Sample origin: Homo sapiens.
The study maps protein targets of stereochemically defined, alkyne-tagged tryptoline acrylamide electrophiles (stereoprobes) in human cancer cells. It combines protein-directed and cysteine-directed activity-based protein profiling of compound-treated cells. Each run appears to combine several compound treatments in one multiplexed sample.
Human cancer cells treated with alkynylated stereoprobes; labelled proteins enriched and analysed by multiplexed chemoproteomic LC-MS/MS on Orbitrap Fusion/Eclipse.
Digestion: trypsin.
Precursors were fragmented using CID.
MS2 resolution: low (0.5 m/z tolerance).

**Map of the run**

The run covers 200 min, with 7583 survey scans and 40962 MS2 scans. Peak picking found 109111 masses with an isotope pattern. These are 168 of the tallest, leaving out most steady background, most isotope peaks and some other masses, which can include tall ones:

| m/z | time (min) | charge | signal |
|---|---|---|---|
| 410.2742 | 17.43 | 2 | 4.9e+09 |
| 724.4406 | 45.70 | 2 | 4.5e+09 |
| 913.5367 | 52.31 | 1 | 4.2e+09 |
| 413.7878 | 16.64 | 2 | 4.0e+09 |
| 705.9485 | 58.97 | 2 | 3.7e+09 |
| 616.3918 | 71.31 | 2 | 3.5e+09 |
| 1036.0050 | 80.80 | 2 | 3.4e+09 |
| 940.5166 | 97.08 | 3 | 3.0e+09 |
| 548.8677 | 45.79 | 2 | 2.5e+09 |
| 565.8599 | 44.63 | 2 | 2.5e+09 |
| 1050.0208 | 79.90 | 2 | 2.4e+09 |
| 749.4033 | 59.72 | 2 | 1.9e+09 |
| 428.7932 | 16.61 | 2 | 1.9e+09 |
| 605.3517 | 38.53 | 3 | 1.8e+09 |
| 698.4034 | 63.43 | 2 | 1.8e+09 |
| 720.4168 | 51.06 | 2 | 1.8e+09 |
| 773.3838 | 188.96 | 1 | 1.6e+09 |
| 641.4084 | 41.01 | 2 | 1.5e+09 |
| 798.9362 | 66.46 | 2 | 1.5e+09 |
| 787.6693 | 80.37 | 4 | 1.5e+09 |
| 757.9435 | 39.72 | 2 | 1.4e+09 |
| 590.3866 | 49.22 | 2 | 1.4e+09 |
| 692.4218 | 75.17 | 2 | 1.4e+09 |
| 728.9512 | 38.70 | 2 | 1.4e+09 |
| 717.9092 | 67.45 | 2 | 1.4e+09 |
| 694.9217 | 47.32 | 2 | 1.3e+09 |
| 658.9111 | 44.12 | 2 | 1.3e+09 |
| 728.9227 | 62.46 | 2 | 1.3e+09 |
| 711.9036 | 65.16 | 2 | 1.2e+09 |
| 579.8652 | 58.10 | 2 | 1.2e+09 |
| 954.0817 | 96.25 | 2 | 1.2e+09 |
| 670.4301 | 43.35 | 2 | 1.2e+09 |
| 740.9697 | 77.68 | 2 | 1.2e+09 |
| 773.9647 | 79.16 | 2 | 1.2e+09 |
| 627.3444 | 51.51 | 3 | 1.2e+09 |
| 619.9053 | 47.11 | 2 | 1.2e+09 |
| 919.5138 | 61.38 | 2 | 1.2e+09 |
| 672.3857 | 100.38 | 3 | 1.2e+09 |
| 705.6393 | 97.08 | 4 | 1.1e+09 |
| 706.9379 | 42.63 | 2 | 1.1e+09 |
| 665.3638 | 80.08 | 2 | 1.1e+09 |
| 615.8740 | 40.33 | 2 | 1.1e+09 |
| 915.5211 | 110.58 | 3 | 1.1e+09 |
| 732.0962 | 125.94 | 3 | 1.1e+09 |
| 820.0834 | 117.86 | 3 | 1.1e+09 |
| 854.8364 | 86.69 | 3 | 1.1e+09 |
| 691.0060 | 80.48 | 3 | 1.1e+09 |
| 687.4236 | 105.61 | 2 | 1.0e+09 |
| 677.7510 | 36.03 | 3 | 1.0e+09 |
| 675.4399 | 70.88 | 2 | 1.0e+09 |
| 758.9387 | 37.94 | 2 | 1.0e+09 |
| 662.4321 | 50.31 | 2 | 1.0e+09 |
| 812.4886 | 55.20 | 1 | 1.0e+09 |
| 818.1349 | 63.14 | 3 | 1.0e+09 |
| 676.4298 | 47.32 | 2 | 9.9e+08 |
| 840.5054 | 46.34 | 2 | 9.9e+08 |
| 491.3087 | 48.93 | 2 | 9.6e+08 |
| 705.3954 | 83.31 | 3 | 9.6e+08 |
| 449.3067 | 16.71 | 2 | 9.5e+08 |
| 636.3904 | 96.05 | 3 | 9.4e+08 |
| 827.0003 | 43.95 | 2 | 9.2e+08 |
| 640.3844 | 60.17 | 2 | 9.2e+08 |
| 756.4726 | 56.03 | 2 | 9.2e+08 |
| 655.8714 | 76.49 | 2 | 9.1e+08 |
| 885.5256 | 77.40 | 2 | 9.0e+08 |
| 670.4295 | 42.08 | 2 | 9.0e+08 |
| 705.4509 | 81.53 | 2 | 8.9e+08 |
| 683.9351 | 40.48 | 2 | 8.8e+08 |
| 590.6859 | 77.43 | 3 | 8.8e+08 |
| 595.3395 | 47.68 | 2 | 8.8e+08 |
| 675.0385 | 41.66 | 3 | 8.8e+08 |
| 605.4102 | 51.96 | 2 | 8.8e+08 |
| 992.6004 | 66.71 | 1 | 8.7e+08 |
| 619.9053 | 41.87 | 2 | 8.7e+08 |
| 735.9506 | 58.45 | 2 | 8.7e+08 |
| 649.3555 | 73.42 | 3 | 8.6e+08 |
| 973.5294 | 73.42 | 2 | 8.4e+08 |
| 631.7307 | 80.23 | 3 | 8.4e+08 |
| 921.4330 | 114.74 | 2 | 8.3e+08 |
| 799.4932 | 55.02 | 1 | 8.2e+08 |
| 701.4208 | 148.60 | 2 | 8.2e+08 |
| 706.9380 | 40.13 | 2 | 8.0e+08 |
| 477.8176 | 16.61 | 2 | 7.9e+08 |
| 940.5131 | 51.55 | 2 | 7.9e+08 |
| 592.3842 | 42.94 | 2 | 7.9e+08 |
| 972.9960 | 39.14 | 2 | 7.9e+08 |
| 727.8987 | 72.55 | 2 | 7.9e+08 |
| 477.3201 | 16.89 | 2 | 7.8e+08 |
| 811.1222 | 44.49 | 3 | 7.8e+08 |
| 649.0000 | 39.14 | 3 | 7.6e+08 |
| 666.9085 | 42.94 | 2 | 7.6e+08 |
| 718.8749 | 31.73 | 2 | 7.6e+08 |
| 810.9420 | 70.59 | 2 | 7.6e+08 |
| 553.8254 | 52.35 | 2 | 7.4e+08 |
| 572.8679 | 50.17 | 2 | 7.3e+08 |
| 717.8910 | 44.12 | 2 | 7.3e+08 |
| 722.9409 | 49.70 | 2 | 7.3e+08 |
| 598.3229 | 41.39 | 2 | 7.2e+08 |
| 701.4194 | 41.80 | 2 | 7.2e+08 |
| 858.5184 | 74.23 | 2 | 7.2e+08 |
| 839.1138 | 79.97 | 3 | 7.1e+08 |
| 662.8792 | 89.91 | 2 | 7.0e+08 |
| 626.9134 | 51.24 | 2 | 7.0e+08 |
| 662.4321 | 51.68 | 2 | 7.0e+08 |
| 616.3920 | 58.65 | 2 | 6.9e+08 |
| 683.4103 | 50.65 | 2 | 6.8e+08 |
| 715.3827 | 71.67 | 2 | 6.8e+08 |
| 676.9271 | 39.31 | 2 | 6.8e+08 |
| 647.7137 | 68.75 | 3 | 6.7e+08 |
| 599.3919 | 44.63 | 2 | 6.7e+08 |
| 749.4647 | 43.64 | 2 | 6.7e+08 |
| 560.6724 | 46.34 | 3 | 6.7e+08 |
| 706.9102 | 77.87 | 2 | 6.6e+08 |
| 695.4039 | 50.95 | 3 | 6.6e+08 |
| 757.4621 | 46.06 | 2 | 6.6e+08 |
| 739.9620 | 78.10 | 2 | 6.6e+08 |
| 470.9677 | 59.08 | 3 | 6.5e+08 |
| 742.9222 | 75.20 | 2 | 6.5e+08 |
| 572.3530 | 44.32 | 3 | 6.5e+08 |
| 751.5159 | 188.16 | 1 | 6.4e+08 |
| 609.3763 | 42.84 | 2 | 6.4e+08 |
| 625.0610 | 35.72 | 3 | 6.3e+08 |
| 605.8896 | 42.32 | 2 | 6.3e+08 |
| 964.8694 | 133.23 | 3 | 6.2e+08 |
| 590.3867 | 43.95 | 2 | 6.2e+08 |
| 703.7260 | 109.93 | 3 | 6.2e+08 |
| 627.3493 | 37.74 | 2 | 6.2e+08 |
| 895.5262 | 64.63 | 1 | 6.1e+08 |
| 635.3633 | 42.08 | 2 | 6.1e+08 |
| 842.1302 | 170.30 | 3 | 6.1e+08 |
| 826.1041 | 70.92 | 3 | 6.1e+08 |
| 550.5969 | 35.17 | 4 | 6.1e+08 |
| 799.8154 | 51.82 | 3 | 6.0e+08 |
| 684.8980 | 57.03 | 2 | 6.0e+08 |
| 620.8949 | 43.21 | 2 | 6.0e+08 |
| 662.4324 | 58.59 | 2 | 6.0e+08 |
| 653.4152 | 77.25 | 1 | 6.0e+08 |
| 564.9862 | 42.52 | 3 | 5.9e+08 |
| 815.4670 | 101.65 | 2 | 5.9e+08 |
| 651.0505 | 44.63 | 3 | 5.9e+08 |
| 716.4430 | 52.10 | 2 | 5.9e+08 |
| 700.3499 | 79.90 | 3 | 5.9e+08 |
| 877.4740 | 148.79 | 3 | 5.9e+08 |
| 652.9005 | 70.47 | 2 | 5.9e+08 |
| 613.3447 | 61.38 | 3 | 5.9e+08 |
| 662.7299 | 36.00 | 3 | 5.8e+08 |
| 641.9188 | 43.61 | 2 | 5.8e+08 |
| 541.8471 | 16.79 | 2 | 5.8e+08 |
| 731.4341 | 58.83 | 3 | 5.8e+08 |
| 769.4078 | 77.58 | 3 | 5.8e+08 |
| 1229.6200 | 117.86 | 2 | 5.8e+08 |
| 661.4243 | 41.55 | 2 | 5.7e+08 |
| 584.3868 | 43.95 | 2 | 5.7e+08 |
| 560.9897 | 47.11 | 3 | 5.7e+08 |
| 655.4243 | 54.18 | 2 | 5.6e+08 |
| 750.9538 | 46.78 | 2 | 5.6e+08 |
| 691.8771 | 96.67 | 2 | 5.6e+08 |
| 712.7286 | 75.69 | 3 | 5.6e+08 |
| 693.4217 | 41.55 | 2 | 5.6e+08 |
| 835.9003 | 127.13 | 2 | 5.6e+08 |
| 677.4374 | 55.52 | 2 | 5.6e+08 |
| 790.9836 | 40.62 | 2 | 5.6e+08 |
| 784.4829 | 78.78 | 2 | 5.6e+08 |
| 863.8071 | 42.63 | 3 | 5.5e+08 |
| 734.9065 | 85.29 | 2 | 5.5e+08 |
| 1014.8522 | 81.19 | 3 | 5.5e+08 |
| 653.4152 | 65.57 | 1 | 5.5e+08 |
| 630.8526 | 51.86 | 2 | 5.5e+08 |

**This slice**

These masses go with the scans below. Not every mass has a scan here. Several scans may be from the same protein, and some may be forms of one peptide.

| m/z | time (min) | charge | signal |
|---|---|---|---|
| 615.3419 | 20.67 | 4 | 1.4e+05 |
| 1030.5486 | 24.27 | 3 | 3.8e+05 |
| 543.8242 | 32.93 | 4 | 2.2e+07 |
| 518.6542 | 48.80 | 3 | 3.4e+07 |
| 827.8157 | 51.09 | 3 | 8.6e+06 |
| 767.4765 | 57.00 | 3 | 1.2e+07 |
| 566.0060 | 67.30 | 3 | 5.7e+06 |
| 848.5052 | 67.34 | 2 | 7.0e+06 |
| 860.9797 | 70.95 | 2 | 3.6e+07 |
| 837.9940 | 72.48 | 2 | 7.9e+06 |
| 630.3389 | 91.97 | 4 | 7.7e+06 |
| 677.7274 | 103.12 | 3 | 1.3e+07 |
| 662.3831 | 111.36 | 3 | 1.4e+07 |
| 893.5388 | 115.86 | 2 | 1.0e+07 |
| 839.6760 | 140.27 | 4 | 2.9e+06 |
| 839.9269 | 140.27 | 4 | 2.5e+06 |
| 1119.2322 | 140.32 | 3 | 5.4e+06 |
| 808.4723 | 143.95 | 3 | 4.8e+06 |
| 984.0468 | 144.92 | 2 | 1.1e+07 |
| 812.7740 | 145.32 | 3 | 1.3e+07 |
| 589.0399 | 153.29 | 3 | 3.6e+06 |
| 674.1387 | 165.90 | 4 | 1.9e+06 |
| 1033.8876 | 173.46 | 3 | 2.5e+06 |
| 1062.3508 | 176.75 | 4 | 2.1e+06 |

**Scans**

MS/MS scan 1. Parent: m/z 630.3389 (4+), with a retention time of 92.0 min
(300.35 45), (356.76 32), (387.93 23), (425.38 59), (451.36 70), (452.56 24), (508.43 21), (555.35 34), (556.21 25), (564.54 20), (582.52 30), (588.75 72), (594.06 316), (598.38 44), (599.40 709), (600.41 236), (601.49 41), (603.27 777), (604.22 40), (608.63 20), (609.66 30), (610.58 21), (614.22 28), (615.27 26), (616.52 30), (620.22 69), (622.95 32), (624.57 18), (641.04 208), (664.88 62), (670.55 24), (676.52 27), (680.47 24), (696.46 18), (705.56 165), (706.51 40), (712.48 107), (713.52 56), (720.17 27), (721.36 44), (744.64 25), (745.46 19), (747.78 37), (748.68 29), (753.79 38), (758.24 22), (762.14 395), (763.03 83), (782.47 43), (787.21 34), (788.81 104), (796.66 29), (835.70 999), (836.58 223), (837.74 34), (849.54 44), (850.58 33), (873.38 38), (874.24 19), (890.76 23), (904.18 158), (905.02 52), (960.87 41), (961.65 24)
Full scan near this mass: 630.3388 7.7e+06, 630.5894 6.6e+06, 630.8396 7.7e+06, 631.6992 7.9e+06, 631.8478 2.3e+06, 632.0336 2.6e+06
Match: (tmtpro)-ALREPYMDEIFHLPQAQR
Match probability: 90%
From: Dol-P-Glc:Glc(2)Man(9)GlcNAc(2)-PP-Dol alpha-1,2-glucosyltransferase (ALG10, Q5BKT4) (or a close relative)
What each peak is:
y5: 599.40
y6 +L: 712.48
y7 +H: 849.54
b9++: 705.56
b10++ +I: 762.14
b11++ +F: 835.70
b12++ +H: 904.18
b12+++: 603.27
b8++ or b13+++: 641.04
y5 13C: 600.41
y6 13C: 713.52

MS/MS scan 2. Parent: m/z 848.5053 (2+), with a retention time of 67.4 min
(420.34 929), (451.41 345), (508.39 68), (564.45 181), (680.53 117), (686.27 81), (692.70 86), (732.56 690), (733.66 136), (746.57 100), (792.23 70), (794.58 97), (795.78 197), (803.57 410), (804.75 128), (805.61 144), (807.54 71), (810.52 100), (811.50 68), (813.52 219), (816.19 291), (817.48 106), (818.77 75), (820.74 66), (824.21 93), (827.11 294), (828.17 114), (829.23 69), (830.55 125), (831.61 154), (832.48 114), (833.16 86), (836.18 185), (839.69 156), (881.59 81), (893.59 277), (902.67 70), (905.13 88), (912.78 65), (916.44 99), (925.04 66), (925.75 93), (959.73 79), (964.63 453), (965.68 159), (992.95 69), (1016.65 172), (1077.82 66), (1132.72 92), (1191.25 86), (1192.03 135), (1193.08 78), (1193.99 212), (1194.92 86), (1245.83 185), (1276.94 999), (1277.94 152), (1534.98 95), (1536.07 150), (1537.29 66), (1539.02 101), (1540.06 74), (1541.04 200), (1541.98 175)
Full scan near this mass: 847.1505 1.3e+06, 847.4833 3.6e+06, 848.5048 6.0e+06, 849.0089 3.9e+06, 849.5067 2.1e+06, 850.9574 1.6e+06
Match: (tmtpro)-DPYGGVAPALK(tmtpro)
Match probability: 99%
From: Butyrophilin subfamily 2 member A1 (BTN2A1, Q7KYR7)
What each peak is:
y1 +K(tmtpro): 451.41
y2 +L: 564.45
y4 +PA: 732.56
y5 +A: 803.57
y6 +V: 902.67
y7 +G: 959.73
y8 +G: 1016.65
y10 +PY: 1276.94
b1 +(tmtpro)-D: 420.34
b3 +PY: 680.53
b5 +GG: 794.58
b6 +V: 893.59
b7 +A: 964.63
b9 +PA: 1132.72
b10 +L: 1245.83
prec-H2O++: 839.69
y4 13C: 733.66
y5 13C: 804.75
b7 13C: 965.68
y10 13C: 1277.94

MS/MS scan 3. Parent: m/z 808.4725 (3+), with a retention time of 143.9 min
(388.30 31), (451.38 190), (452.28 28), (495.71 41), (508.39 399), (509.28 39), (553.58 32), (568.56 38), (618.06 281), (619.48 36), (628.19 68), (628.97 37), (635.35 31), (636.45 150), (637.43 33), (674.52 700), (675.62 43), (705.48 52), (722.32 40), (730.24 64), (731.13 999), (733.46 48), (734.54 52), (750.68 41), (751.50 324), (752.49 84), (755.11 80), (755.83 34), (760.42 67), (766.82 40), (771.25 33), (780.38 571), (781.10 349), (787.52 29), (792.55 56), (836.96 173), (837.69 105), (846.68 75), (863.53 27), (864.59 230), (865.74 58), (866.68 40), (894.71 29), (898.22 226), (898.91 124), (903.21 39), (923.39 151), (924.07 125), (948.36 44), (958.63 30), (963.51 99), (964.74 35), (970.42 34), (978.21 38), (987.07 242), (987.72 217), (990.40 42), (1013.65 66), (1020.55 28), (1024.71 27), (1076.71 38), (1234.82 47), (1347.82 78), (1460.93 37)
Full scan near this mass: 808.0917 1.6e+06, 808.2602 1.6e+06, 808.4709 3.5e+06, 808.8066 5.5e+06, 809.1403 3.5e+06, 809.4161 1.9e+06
Match: (tmtpro)-LSTVVDADEIIVLDQGK(tmtpro)
Match probability: 99%
From: Iron-sulfur clusters transporter ABCB7, mitochondrial (ABCB7, O75027)
What each peak is:
y1 +K(tmtpro): 451.38
y2 +G: 508.39
y3 +Q: 636.45
y4 +D: 751.50
y5 +L: 864.59
y6 +V: 963.51
y7 +I: 1076.71
b4: 705.48
b9: 1234.82
b9++: 618.06
b10 +I: 1347.82
b10++: 674.52
b11 +I: 1460.93
b11++: 731.13
b12++ +V: 780.38
b13++ +L: 836.96
b14++ +D: 894.71
b15++ +Q: 958.63
b16++ +G: 987.07
y3-NH3: 619.48
y4-H2O: 733.46
y4-NH3: 734.54
b16-H2O++: 978.21
y1 13C: 452.28
y2 13C: 509.28
y3 13C: 637.43
y4 13C: 752.49
y5 13C: 865.74

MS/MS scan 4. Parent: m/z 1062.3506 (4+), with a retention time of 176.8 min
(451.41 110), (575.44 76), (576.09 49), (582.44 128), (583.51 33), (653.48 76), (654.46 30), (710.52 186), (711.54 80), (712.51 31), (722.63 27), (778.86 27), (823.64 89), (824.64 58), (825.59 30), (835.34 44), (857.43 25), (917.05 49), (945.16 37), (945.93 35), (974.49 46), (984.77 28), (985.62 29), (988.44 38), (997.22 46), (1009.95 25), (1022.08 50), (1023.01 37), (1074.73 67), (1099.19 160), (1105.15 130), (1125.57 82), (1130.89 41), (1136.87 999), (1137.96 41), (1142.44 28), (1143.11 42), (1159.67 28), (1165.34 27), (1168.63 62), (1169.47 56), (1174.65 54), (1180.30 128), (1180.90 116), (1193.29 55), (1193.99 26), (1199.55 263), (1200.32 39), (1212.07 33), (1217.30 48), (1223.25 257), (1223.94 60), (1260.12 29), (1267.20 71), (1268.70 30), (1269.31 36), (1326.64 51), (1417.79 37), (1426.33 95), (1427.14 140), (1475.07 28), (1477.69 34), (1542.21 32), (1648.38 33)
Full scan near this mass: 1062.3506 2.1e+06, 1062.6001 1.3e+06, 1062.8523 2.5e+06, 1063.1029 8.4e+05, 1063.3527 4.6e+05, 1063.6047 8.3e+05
Match: (tmtpro)-AILK(tmtpro)DPPVILYDEATSSLDSITEETILGAMK(tmtpro)
Match probability: 90%
From: Iron-sulfur clusters transporter ABCB7, mitochondrial (ABCB7, O75027)
What each peak is:
y1 +K(tmtpro): 451.41
y2 +M: 582.44
y3 +A: 653.48
y4 +G: 710.52
y5 +L: 823.64
y20-H2O++ or y20-NH3++: 1199.55
y2 13C: 583.51
y3 13C: 654.46
y4 13C: 711.54
y5 13C: 824.64

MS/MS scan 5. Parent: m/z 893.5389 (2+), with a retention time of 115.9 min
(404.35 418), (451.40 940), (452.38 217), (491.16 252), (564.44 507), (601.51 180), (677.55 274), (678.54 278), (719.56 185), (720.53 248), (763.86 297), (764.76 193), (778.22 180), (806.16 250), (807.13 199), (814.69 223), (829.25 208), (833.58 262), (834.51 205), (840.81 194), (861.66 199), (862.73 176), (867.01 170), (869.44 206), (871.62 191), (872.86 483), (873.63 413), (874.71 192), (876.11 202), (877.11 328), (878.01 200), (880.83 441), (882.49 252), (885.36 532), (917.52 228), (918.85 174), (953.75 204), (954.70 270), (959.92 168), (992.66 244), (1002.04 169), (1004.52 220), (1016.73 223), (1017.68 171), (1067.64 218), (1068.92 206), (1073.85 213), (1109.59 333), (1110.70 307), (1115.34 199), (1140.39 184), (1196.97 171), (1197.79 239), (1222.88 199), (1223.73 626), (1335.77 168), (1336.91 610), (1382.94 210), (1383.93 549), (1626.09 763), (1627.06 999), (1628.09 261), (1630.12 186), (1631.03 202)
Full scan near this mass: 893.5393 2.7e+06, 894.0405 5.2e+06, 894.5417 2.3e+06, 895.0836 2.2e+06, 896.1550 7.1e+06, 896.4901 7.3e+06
Match: (tmtpro)-VSVENFELLK(tmtpro)
Match probability: 99%
From: Ribosomal protein S6 kinase alpha-4 (RPS6KA4, O75676)
What each peak is:
y1 +K(tmtpro): 451.40
y2 +L: 564.44
y3 +L: 677.55
y5 +FE: 953.75
y6 +N: 1067.64
y9 +SVE: 1382.94
b1 +(tmtpro)-V: 404.35
b4 +SVE: 719.56
b5 +N: 833.58
b7 +FE: 1109.59
b9 +LL: 1335.77
y1 13C: 452.38

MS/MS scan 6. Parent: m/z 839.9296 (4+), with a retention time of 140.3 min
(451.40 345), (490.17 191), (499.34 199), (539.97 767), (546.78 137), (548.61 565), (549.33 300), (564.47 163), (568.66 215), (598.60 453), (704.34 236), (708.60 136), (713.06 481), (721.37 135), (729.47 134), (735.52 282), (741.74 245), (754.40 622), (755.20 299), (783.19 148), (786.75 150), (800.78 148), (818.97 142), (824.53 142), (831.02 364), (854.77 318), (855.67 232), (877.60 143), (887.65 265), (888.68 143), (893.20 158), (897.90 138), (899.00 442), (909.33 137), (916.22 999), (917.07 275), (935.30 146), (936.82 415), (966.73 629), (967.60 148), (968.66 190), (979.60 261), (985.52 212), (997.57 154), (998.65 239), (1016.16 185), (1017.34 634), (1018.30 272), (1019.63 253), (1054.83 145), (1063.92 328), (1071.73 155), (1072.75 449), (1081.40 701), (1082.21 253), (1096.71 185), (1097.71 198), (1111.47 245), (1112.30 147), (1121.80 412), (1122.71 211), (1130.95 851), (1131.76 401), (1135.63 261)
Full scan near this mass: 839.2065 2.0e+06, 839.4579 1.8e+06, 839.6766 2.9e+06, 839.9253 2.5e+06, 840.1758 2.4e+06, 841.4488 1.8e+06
Match: (tmtpro)-ILSYDTVVQTTGDSWHIPYDEDLVER at M+1
Match probability: 75%
Next best: something else 25%
From: Mitochondrial ribonuclease P catalytic subunit (PRORP, O15091), if the peptide is right
What each peak is:
y9: 1135.63
y14++: 887.65
y15++ +G: 916.22
y16++ +T: 966.73
y17++ +T: 1017.34
y18++ +Q: 1081.40
y19++ +V: 1130.95
y19+++: 754.40
b6: 997.57
b7 +V: 1096.71
b14++: 893.20
b16++ +WH: 1054.83
b17++ +I: 1111.47
b6-H2O: 979.60

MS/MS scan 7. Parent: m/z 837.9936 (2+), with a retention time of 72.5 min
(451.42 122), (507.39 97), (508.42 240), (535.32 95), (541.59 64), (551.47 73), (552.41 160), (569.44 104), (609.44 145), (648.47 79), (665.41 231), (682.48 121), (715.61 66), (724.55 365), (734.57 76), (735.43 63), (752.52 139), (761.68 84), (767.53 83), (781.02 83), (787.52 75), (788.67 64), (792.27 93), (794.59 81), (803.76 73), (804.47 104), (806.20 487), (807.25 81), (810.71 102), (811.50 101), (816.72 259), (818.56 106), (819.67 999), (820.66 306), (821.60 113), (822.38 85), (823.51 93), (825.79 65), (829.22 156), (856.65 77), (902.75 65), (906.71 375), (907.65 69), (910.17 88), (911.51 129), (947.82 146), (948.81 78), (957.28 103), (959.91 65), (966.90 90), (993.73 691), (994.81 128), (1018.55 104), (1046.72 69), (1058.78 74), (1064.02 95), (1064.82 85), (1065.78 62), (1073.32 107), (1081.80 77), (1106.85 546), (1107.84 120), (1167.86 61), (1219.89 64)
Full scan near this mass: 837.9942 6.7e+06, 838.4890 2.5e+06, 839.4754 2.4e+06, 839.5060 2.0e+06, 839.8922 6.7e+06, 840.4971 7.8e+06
Match: NIGNGIISSPLTGK(tmtpro)
Match probability: 99%
From: Ubiquitin carboxyl-terminal hydrolase 36 (USP36, Q9P275)
What each peak is:
y1 +K(tmtpro): 451.42
y2 +G: 508.42
y3 +T: 609.44
y5 +PL: 819.67
y6 +S: 906.71
y7 +S: 993.73
y8 +I: 1106.85
y9 +I: 1219.89
y12++ +GNG: 724.55
b6: 569.44
b7 +I: 682.48
b9 +SS: 856.65
b12 +PLT: 1167.86
y12-H2O++: 715.61
b6-H2O: 551.47
b6-NH3: 552.41
b7-NH3: 665.41
b8-NH3: 752.52
prec-H2O++: 829.22
y5 13C: 820.66
y6 13C: 907.65
y7 13C: 994.81
y8 13C: 1107.84

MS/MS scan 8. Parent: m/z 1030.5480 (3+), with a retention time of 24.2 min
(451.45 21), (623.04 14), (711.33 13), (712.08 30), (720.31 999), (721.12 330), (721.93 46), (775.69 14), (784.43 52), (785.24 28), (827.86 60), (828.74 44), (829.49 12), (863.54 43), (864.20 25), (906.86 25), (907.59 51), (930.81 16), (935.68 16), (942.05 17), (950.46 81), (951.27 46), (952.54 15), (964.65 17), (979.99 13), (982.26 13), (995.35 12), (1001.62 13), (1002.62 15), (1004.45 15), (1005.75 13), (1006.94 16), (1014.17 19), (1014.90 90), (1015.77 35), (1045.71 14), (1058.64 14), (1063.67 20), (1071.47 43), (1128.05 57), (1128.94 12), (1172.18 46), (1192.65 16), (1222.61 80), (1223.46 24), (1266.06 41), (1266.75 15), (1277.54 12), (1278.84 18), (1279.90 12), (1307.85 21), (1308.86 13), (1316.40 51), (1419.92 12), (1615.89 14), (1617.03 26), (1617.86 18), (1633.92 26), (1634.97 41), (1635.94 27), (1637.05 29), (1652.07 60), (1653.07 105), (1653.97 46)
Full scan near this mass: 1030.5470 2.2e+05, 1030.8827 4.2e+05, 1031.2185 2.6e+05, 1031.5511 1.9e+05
Match: SLTSATSTSNIQSSASQPPRPQQGQVK(tmtpro)
Match probability: 90%
From: Nucleosome-remodeling factor subunit BPTF (BPTF, Q12830)
What each peak is:
y1 +K(tmtpro): 451.45
y5: 863.54
y10++: 720.31
y14++: 906.86
b10: 950.46
y12-NH3: 1637.05
b17-H2O: 1633.92
b10 13C: 951.27

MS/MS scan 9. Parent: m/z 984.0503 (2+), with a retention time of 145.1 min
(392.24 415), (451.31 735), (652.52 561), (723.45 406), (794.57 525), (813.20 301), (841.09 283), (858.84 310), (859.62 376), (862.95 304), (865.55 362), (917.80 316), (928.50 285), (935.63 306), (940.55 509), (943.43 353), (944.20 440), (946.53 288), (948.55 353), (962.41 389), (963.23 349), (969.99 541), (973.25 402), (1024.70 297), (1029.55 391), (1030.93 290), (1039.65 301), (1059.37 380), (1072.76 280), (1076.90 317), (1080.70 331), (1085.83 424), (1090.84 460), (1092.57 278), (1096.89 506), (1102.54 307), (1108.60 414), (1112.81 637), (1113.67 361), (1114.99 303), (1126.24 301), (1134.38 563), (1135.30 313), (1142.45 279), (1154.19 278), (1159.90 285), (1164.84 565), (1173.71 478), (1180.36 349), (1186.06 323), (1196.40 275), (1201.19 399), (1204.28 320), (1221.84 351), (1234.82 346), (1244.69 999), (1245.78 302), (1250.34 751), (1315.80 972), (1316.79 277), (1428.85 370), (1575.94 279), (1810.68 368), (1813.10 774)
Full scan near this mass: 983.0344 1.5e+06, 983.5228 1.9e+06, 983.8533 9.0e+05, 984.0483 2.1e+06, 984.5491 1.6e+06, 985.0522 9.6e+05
Match: (tmtpro)-SFLAAANEEILESIR
Match probability: 99%
From: Nucleosome-remodeling factor subunit BPTF (BPTF, Q12830)
What each peak is:
y7: 859.62
y9 +NE: 1102.54
y10 +A: 1173.71
y11 +A: 1244.69
y12 +A: 1315.80
y13 +L: 1428.85
y14 +F: 1575.94
b1 +(tmtpro)-S: 392.24
b3 +FL: 652.52
b4 +A: 723.45
b5 +A: 794.57
b6 +A: 865.55
b8 +NE: 1108.60
y11 13C: 1245.78
y12 13C: 1316.79

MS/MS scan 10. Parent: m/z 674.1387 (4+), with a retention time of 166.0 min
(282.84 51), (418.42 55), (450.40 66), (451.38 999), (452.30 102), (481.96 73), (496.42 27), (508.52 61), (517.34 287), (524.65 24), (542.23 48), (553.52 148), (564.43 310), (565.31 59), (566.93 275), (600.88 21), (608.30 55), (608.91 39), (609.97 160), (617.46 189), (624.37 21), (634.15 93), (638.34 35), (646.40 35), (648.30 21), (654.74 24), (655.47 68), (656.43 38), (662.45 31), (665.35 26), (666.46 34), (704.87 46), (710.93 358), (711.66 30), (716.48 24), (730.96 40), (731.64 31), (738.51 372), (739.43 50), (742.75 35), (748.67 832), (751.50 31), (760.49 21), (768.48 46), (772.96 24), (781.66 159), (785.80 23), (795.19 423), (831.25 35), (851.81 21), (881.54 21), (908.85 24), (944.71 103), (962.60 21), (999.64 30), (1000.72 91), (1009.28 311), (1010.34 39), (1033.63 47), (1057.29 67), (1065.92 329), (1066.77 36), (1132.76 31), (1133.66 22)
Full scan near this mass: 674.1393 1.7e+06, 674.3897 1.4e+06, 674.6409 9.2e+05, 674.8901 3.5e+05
Match: (tmtpro)-IVENSDAVTEILNNAELLK(tmtpro)
Match probability: 99%
From: 26S proteasome non-ATPase regulatory subunit 5 (PSMD5, Q16401)
What each peak is:
y1 +K(tmtpro): 451.38
y2 +L: 564.43
y7++: 553.52
y8++ +L: 609.97
y9++ +I: 666.46
y10++ +E: 730.96
y11++ +T: 781.66
y12++ +V: 831.25
b1 +(tmtpro)-I: 418.42
b2 +V: 517.34
b3 +E: 646.40
b4 +N: 760.49
b6 +SD: 962.60
b7 +A: 1033.63
b8 +V: 1132.76
b8++: 566.93
b9++ +T: 617.46
b11++ +EI: 738.51
b12++ +L: 795.19
b15++ +NNA: 944.71
b16++ +E: 1009.28
b17++ +L: 1065.92
y1 13C: 452.30
y2 13C: 565.31
b8 13C: 1133.66

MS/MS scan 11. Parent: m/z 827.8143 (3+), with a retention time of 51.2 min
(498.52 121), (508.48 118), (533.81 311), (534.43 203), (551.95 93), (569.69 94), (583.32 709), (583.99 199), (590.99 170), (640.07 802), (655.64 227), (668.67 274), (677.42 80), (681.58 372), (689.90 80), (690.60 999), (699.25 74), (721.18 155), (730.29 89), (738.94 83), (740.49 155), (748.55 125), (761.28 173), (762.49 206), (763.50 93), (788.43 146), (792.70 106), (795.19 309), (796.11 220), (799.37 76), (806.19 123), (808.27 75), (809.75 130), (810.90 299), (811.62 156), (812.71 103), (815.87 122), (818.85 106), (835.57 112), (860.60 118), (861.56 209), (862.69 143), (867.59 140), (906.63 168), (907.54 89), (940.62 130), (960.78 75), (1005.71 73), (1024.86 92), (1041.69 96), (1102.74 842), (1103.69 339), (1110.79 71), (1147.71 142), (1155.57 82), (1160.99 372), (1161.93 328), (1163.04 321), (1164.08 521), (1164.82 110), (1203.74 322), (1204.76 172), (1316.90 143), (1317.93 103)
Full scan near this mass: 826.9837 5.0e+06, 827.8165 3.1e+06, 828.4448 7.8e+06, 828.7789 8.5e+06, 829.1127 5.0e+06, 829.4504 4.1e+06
Match: (tmtpro)-EK(tmtpro)EAVITPVASATQSVSR
Match probability: 99%
From: Retinoblastoma-like protein 1 (RBL1, P28749)
What each peak is:
y6: 677.42
y7 +A: 748.55
y8 +S: 835.57
y9 +A: 906.63
y10 +V: 1005.71
y11 +P: 1102.74
y11++: 551.95
y12 +T: 1203.74
y13 +I: 1316.90
y17++: 1024.86
b3++ +(tmtpro)-EK(tmtpro)E: 498.52
b4++ +A: 533.81
b5++ +V: 583.32
b6++ +I: 640.07
b7++ +T: 690.60
b11++: 867.59
b16++: 1110.79
y16-H2O++: 799.37
y9 13C: 907.54
y11 13C: 1103.69
y12 13C: 1204.76
y13 13C: 1317.93

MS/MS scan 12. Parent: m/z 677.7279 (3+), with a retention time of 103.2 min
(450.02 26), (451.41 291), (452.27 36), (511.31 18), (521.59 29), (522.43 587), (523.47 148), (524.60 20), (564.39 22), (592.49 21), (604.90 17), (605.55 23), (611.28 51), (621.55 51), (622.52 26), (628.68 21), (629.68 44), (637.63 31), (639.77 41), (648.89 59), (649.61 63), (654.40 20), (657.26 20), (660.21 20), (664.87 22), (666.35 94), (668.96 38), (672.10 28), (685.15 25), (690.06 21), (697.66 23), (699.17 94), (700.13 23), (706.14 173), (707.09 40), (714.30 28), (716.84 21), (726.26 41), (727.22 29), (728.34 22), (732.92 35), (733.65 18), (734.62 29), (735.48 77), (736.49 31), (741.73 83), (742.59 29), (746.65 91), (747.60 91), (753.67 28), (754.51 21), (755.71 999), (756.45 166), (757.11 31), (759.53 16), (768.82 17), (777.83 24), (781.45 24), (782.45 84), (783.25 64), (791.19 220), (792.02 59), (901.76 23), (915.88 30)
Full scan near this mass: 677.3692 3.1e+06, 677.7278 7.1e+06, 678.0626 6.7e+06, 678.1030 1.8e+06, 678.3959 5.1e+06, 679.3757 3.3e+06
Match: SRPPFDVVIDGLNVAK(tmtpro)
Match probability: 70%
Next best: something else 30%
From: Mitochondrial ribonuclease P catalytic subunit (PRORP, O15091), if the peptide is right
What each peak is:
y1 +K(tmtpro): 451.41
y2 +A: 522.43
y3 +V: 621.55
y4 +N: 735.48
y10++: 666.35
b13++: 706.14
b14++ +V: 755.71
b15++ +A: 791.19
b14-H2O++: 746.65
y1 13C: 452.27
y2 13C: 523.47
y3 13C: 622.52
y4 13C: 736.49

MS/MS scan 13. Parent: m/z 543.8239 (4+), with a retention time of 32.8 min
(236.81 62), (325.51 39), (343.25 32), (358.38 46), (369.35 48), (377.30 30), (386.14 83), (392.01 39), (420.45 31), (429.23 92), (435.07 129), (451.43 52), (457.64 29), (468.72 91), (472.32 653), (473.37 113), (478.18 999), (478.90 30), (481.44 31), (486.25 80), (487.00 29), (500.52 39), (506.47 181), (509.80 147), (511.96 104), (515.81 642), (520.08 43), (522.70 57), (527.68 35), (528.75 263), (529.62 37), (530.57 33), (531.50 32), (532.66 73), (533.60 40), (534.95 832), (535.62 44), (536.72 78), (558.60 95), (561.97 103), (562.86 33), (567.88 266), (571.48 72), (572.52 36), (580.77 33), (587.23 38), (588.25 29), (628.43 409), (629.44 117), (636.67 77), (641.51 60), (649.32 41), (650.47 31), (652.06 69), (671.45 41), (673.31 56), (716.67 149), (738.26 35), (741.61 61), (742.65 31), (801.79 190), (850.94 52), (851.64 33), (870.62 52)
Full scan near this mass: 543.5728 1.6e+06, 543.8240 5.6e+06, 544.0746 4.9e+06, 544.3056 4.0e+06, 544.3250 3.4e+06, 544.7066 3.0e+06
Match: (tmtpro)-K(tmtpro)PHTTEEIGVPISR
Match probability: 99%
From: Ubiquitin carboxyl-terminal hydrolase 36 (USP36, Q9P275)
What each peak is:
y4: 472.32
y5 +V: 571.48
y6 +G: 628.43
y7 +I: 741.61
y8 +E: 870.62
b7++: 716.67
b7+++: 478.18
b8+++ +I: 515.81
b9++ +G: 801.79
b9+++: 534.95
b10+++ +V: 567.88
y4 13C: 473.37
y5 13C: 572.52
y6 13C: 629.44
y7 13C: 742.65

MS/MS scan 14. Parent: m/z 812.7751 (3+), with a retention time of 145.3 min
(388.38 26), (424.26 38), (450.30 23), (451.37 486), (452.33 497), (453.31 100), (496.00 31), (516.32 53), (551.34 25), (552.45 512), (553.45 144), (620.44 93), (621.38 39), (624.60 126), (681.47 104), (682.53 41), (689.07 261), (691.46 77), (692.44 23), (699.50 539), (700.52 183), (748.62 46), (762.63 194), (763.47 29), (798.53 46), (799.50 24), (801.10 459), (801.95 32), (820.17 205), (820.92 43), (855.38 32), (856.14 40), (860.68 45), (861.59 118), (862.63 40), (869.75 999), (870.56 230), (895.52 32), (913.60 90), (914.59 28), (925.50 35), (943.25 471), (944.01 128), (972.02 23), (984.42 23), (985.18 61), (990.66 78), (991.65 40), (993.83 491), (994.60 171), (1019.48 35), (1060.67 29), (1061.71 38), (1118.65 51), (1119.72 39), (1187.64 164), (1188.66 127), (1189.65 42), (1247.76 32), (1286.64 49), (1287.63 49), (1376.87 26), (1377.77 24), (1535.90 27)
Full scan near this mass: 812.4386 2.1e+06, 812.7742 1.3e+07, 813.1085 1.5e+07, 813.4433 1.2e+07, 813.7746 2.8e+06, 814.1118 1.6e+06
Match: (tmtpro)-FPAAGLEQEEFDVFTK(tmtpro)
Match probability: 99%
From: BMP-2-inducible protein kinase (BMP2K, Q9NSY1)
What each peak is:
y1 +K(tmtpro): 451.37
y2 +T: 552.45
y3 +F: 699.50
y4 +V: 798.53
y5 +D: 913.60
y6 +F: 1060.67
b1 +(tmtpro)-F: 452.33
b3 +PA: 620.44
b4 +A: 691.46
b5 +G: 748.62
b6 +L: 861.59
b7 +E: 990.66
b8 +Q: 1118.65
b9 +E: 1247.76
b9++: 624.60
b10 +E: 1376.87
b10++: 689.07
b11++ +F: 762.63
b12++ +D: 820.17
b13++ +V: 869.75
b14++ +F: 943.25
b15++ +T: 993.83
y3-H2O: 681.47
y5-H2O: 895.52
b13-H2O++: 860.68
a1: 424.26
b1 13C: 453.31
y2 13C: 553.45
b3 13C: 621.38
b4 13C: 692.44
y3 13C: 700.52
y4 13C: 799.50
b6 13C: 862.63
y5 13C: 914.59
b7 13C: 991.65
b8 13C: 1119.72
b10 13C: 1377.77

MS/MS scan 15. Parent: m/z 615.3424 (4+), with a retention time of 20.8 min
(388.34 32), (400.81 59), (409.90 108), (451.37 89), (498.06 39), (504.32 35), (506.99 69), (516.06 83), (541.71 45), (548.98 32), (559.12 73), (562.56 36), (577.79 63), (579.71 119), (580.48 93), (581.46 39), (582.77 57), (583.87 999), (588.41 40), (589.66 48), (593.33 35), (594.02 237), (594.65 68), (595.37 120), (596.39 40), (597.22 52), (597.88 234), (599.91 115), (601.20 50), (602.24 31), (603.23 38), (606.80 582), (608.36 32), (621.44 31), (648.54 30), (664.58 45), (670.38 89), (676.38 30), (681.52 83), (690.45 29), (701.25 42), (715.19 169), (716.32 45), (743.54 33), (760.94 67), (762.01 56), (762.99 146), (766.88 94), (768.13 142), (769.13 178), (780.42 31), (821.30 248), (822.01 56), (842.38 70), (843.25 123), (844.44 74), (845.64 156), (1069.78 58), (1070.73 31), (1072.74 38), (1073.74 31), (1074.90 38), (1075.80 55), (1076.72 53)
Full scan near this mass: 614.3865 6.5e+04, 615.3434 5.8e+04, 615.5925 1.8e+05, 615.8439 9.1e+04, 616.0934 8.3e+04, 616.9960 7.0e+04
Match: (tmtpro)-GIRPAPGYPSQPDHTEK(tmtpro)
Match probability: 98%
From: Methionine synthase (MTR, Q99707)
What each peak is:
y1 +K(tmtpro): 451.37
y3 +TE: 681.52
y4++ +H: 409.90
b11++: 715.19
b13++ +PD: 821.30
b16+++ +HTE: 670.38
y6++ or y11-H2O+++: 516.06

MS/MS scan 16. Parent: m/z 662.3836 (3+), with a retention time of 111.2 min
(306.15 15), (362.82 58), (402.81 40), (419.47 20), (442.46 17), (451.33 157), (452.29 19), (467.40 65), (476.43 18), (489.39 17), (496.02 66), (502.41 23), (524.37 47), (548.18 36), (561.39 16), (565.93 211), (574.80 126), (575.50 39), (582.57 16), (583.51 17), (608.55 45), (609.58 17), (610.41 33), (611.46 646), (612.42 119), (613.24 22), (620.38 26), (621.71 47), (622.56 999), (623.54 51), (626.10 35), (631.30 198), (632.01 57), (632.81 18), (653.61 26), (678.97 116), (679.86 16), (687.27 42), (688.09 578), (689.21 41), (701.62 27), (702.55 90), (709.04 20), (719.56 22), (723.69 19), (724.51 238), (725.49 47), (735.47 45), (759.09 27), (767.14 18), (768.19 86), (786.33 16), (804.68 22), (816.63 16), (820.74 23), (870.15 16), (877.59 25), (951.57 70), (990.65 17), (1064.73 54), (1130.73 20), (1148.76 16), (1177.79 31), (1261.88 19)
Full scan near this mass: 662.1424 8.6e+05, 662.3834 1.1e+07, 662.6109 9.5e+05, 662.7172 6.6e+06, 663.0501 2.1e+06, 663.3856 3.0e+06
Match: (tmtpro)-LASADDIGTLIC(cam)K(tmtpro)
Match probability: 99%
From: Nucleosome-remodeling factor subunit BPTF (BPTF, Q12830)
What each peak is:
y1 +K(tmtpro): 451.33
y2 +C(cam): 611.46
y3 +I: 724.51
y3++: 362.82
b6: 877.59
b7++ +I: 496.02
b8++ +G: 524.37
b9++ +T: 574.80
b10++ +L: 631.30
b11++ +I: 688.09
b12++ +C(cam): 768.19
b9-H2O: 1130.73
b9-H2O++: 565.93
b10-H2O++: 622.56
b11-H2O++: 678.97
b12-H2O++: 759.09
y1 13C: 452.29
y3 13C: 725.49

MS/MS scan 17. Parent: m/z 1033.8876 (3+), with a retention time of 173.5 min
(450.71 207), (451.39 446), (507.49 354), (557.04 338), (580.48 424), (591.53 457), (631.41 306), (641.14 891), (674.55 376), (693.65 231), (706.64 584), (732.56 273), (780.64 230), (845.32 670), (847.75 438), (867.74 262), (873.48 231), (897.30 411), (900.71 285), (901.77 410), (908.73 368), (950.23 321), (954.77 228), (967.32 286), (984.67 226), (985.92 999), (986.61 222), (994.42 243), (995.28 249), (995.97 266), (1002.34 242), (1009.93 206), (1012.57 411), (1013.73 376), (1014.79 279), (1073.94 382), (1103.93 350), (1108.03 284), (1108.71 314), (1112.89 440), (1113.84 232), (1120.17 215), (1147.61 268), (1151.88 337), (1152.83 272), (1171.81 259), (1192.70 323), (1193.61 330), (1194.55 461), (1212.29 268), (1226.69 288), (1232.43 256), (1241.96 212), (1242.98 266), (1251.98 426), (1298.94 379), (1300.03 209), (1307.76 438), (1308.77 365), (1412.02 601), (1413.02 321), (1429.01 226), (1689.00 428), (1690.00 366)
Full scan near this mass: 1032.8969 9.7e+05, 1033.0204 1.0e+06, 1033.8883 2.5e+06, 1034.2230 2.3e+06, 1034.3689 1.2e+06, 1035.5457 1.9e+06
Match: (tmtpro)-AALNPEIVSVIPNAVDPTDFTPDPFR
Match probability: 90%
From: Phosphatidylinositol N-acetylglucosaminyltransferase subunit A (PIGA, P37287)
What each peak is:
y5: 631.41
y6 +T: 732.56
y10: 1192.70
y11 +D: 1307.76
y15: 1689.00
y15++: 845.32
y16++ +I: 901.77
b4: 674.55
b6 +PE: 900.71
b8 +IV: 1112.89
b10 +SV: 1298.94
b11 +I: 1412.02
b14++ +PNA: 847.75
b15++ +V: 897.30
b16++ +D: 954.77
a9: 1171.81
b8 13C: 1113.84
b10 13C: 1300.03
y11 13C: 1308.77
b11 13C: 1413.02
y15 13C: 1690.00

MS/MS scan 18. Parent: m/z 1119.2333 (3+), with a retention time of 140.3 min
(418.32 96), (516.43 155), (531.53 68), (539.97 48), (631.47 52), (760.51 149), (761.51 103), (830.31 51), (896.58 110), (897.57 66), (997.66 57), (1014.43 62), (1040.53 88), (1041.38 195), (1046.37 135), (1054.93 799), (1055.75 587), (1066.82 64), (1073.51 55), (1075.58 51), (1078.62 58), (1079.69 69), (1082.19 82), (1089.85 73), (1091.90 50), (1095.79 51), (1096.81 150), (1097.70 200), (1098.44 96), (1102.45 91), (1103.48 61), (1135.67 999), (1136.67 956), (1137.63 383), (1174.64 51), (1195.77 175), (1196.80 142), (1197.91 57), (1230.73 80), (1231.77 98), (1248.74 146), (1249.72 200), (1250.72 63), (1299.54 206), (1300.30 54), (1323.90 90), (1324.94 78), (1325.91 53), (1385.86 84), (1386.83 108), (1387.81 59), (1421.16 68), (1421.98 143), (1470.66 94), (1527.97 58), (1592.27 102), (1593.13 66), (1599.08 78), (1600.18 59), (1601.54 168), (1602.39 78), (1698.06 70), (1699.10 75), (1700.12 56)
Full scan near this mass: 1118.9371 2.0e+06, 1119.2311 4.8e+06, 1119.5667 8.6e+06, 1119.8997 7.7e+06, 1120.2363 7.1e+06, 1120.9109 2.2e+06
Match: (tmtpro)-ILSYDTVVQTTGDSWHIPYDEDLVER
Match probability: 99%
From: Mitochondrial ribonuclease P catalytic subunit (PRORP, O15091)
What each peak is:
y4: 516.43
y5 +D: 631.47
y6 +E: 760.51
y9 +PYD: 1135.67
y10 +I: 1248.74
y11 +H: 1385.86
b1 +(tmtpro)-I: 418.32
b2 +L: 531.53
b5 +SYD: 896.58
b6 +T: 997.66
b7 +V: 1096.81
b8 +V: 1195.77
b9 +Q: 1323.90
b13: 1698.06
b16++ +SWH: 1054.93
y10-NH3: 1231.77
b17-H2O++: 1102.45
y21++ or y10-H2O: 1230.73
b5 13C: 897.57
b8 13C: 1196.80
b9 13C: 1324.94
b13 13C: 1699.10

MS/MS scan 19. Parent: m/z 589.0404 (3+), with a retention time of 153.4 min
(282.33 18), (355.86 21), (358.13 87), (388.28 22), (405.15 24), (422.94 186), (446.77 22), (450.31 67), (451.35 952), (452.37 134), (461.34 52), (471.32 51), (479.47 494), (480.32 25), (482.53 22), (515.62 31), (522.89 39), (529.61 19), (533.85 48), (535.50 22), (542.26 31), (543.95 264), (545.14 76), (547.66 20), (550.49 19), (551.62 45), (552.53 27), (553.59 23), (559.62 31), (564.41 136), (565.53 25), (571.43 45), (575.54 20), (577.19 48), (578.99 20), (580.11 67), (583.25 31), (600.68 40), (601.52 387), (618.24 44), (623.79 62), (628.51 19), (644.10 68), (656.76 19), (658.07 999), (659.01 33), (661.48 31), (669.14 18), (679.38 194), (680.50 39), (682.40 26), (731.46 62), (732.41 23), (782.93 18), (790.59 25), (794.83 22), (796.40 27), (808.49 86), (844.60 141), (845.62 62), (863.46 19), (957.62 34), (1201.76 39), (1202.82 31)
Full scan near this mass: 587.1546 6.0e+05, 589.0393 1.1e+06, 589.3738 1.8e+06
Match: (tmtpro)-EALLLLEDIK(tmtpro)
Match probability: 99%
From: Mitochondrial ribonuclease P catalytic subunit (PRORP, O15091)
What each peak is:
y1 +K(tmtpro): 451.35
y2 +I: 564.41
y3 +D: 679.38
y4 +E: 808.49
y5++ +L: 461.34
b4: 731.46
b5 +L: 844.60
b5++: 422.94
b6 +L: 957.62
b6++: 479.47
b7++ +E: 543.95
b8 +D: 1201.76
b8++: 601.52
b9++ +I: 658.07
y3-H2O: 661.48
y1 13C: 452.37
y2 13C: 565.53
y3 13C: 680.50
b4 13C: 732.41
b5 13C: 845.62
b8 13C: 1202.82

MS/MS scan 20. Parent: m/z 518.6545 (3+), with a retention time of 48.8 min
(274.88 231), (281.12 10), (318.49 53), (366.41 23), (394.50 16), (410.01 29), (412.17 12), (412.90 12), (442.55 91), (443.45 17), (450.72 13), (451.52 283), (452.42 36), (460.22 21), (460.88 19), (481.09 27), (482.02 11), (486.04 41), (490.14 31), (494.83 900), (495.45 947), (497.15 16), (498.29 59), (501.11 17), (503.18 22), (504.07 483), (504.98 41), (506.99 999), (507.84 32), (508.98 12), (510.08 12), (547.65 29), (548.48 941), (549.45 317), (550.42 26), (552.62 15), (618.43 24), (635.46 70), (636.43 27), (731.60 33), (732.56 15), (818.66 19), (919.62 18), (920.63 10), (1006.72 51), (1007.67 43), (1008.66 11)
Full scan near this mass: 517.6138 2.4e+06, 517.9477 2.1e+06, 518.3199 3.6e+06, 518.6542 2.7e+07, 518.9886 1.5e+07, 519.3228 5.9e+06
Match: (tmtpro)-DVVLSTSPK(tmtpro)
Match probability: 99%
From: Ubiquitin carboxyl-terminal hydrolase 36 (USP36, Q9P275)
What each peak is:
y1 +K(tmtpro): 451.52
y2 +P: 548.48
y2++: 274.88
y3 +S: 635.46
y3++: 318.49
b4: 731.60
b4++: 366.41
b5++ +S: 410.01
b6 +T: 919.62
b7 +S: 1006.72
b7++: 504.07
b7-H2O++: 494.83
y1 13C: 452.42
y2 13C: 549.45
y3 13C: 636.43
b4 13C: 732.56
b6 13C: 920.63

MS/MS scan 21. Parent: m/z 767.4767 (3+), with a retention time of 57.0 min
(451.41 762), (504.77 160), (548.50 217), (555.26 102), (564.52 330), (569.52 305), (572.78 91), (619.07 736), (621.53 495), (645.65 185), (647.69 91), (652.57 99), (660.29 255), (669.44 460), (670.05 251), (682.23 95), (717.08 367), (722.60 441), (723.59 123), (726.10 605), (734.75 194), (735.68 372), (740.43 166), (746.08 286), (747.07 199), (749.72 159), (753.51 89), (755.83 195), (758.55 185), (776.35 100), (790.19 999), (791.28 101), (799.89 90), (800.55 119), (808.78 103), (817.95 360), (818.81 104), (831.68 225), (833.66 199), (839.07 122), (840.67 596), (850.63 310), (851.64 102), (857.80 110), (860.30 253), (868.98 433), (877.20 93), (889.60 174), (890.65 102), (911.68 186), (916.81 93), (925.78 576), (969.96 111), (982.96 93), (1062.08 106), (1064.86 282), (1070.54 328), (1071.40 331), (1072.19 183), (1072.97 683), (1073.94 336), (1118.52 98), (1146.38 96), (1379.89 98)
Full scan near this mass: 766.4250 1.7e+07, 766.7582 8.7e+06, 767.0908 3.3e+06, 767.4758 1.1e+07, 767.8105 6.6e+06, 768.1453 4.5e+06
Match: (tmtpro)-K(tmtpro)AAEEVTLQTGIK(tmtpro)
Match probability: 99%
From: Methionine synthase (MTR, Q99707)
What each peak is:
y1 +K(tmtpro): 451.41
y2 +I: 564.52
y3 +G: 621.53
y4 +T: 722.60
y5 +Q: 850.63
y7 +TL: 1064.86
b2 +(tmtpro)-K(tmtpro)A: 808.78
b5++ +AEE: 569.52
b6++ +V: 619.07
b7++ +T: 669.44
b8++ +L: 726.10
b9++ +Q: 790.19
b10++ +T: 840.67
b11++ +G: 868.98
b12++ +I: 925.78
b8-H2O++: 717.08
b10-H2O++: 831.68
b11-H2O++: 860.30
b12-H2O++: 916.81
y4 13C: 723.59

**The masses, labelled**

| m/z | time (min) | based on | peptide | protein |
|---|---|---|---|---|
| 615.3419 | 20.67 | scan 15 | (tmtpro)-GIRPAPGYPSQPDHTEK(tmtpro) | MTR |
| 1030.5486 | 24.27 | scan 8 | SLTSATSTSNIQSSASQPPRPQQGQVK(tmtpro) | BPTF |
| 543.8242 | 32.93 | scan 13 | (tmtpro)-K(tmtpro)PHTTEEIGVPISR | USP36 |
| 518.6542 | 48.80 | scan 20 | (tmtpro)-DVVLSTSPK(tmtpro) | USP36 |
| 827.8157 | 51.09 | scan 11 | (tmtpro)-EK(tmtpro)EAVITPVASATQSVSR | RBL1 |
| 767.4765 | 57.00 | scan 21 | (tmtpro)-K(tmtpro)AAEEVTLQTGIK(tmtpro) | MTR |
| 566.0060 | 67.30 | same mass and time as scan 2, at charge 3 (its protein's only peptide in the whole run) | (tmtpro)-DPYGGVAPALK(tmtpro) | BTN2A1 (rests on one peptide) |
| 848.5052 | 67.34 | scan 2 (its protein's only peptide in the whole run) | (tmtpro)-DPYGGVAPALK(tmtpro) | BTN2A1 (rests on one peptide) |
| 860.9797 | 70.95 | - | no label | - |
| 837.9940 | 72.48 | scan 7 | NIGNGIISSPLTGK(tmtpro) | USP36 |
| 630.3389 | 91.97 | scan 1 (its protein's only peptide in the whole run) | (tmtpro)-ALREPYMDEIFHLPQAQR | ALG10 (or a close relative) (rests on one peptide) |
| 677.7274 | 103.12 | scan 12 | SRPPFDVVIDGLNVAK(tmtpro) (uncertain) | PRORP, if the peptide is right |
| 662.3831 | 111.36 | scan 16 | (tmtpro)-LASADDIGTLIC(cam)K(tmtpro) | BPTF |
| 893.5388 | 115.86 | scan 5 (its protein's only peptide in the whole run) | (tmtpro)-VSVENFELLK(tmtpro) | RPS6KA4 (rests on one peptide) |
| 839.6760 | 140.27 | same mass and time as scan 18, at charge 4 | (tmtpro)-ILSYDTVVQTTGDSWHIPYDEDLVER | PRORP |
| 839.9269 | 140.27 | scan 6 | (tmtpro)-ILSYDTVVQTTGDSWHIPYDEDLVER at M+1 (uncertain) | PRORP, if the peptide is right |
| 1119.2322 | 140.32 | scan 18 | (tmtpro)-ILSYDTVVQTTGDSWHIPYDEDLVER | PRORP |
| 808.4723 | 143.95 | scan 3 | (tmtpro)-LSTVVDADEIIVLDQGK(tmtpro) | ABCB7 |
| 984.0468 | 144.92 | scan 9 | (tmtpro)-SFLAAANEEILESIR | BPTF |
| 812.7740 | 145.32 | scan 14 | (tmtpro)-FPAAGLEQEEFDVFTK(tmtpro) | BMP2K |
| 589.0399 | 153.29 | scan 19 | (tmtpro)-EALLLLEDIK(tmtpro) | PRORP |
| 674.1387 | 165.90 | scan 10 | (tmtpro)-IVENSDAVTEILNNAELLK(tmtpro) | PSMD5 |
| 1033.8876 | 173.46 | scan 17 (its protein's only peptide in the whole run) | (tmtpro)-AALNPEIVSVIPNAVDPTDFTPDPFR | PIGA (rests on one peptide) |
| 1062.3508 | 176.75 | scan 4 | (tmtpro)-AILK(tmtpro)DPPVILYDEATSSLDSITEETILGAMK(tmtpro) | ABCB7 |

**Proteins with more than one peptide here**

- Scans 3 and 4: 2 peptides of Iron-sulfur clusters transporter ABCB7, mitochondrial (ABCB7, O75027). These scans cover residues 622-652 and 667-683 of its 752 residues.
- Scans 7, 13 and 20: 3 peptides of Ubiquitin carboxyl-terminal hydrolase 36 (USP36, Q9P275). These scans cover residues 456-469, 478-491 and 576-584 of its 1123 residues.
- Scans 8, 9 and 16: 3 peptides of Nucleosome-remodeling factor subunit BPTF (BPTF, Q12830). These scans cover residues 547-561, 1346-1358 and 2246-2272 of its 3046 residues.
- Scans 15 and 21: 2 peptides of Methionine synthase (MTR, Q99707). These scans cover residues 127-139 and 1170-1186 of its 1265 residues.
- Scans 18 and 19: 2 peptides of Mitochondrial ribonuclease P catalytic subunit (PRORP, O15091). These scans cover residues 228-237 and 542-567 of its 583 residues. Scans 6 and 12 may belong here too.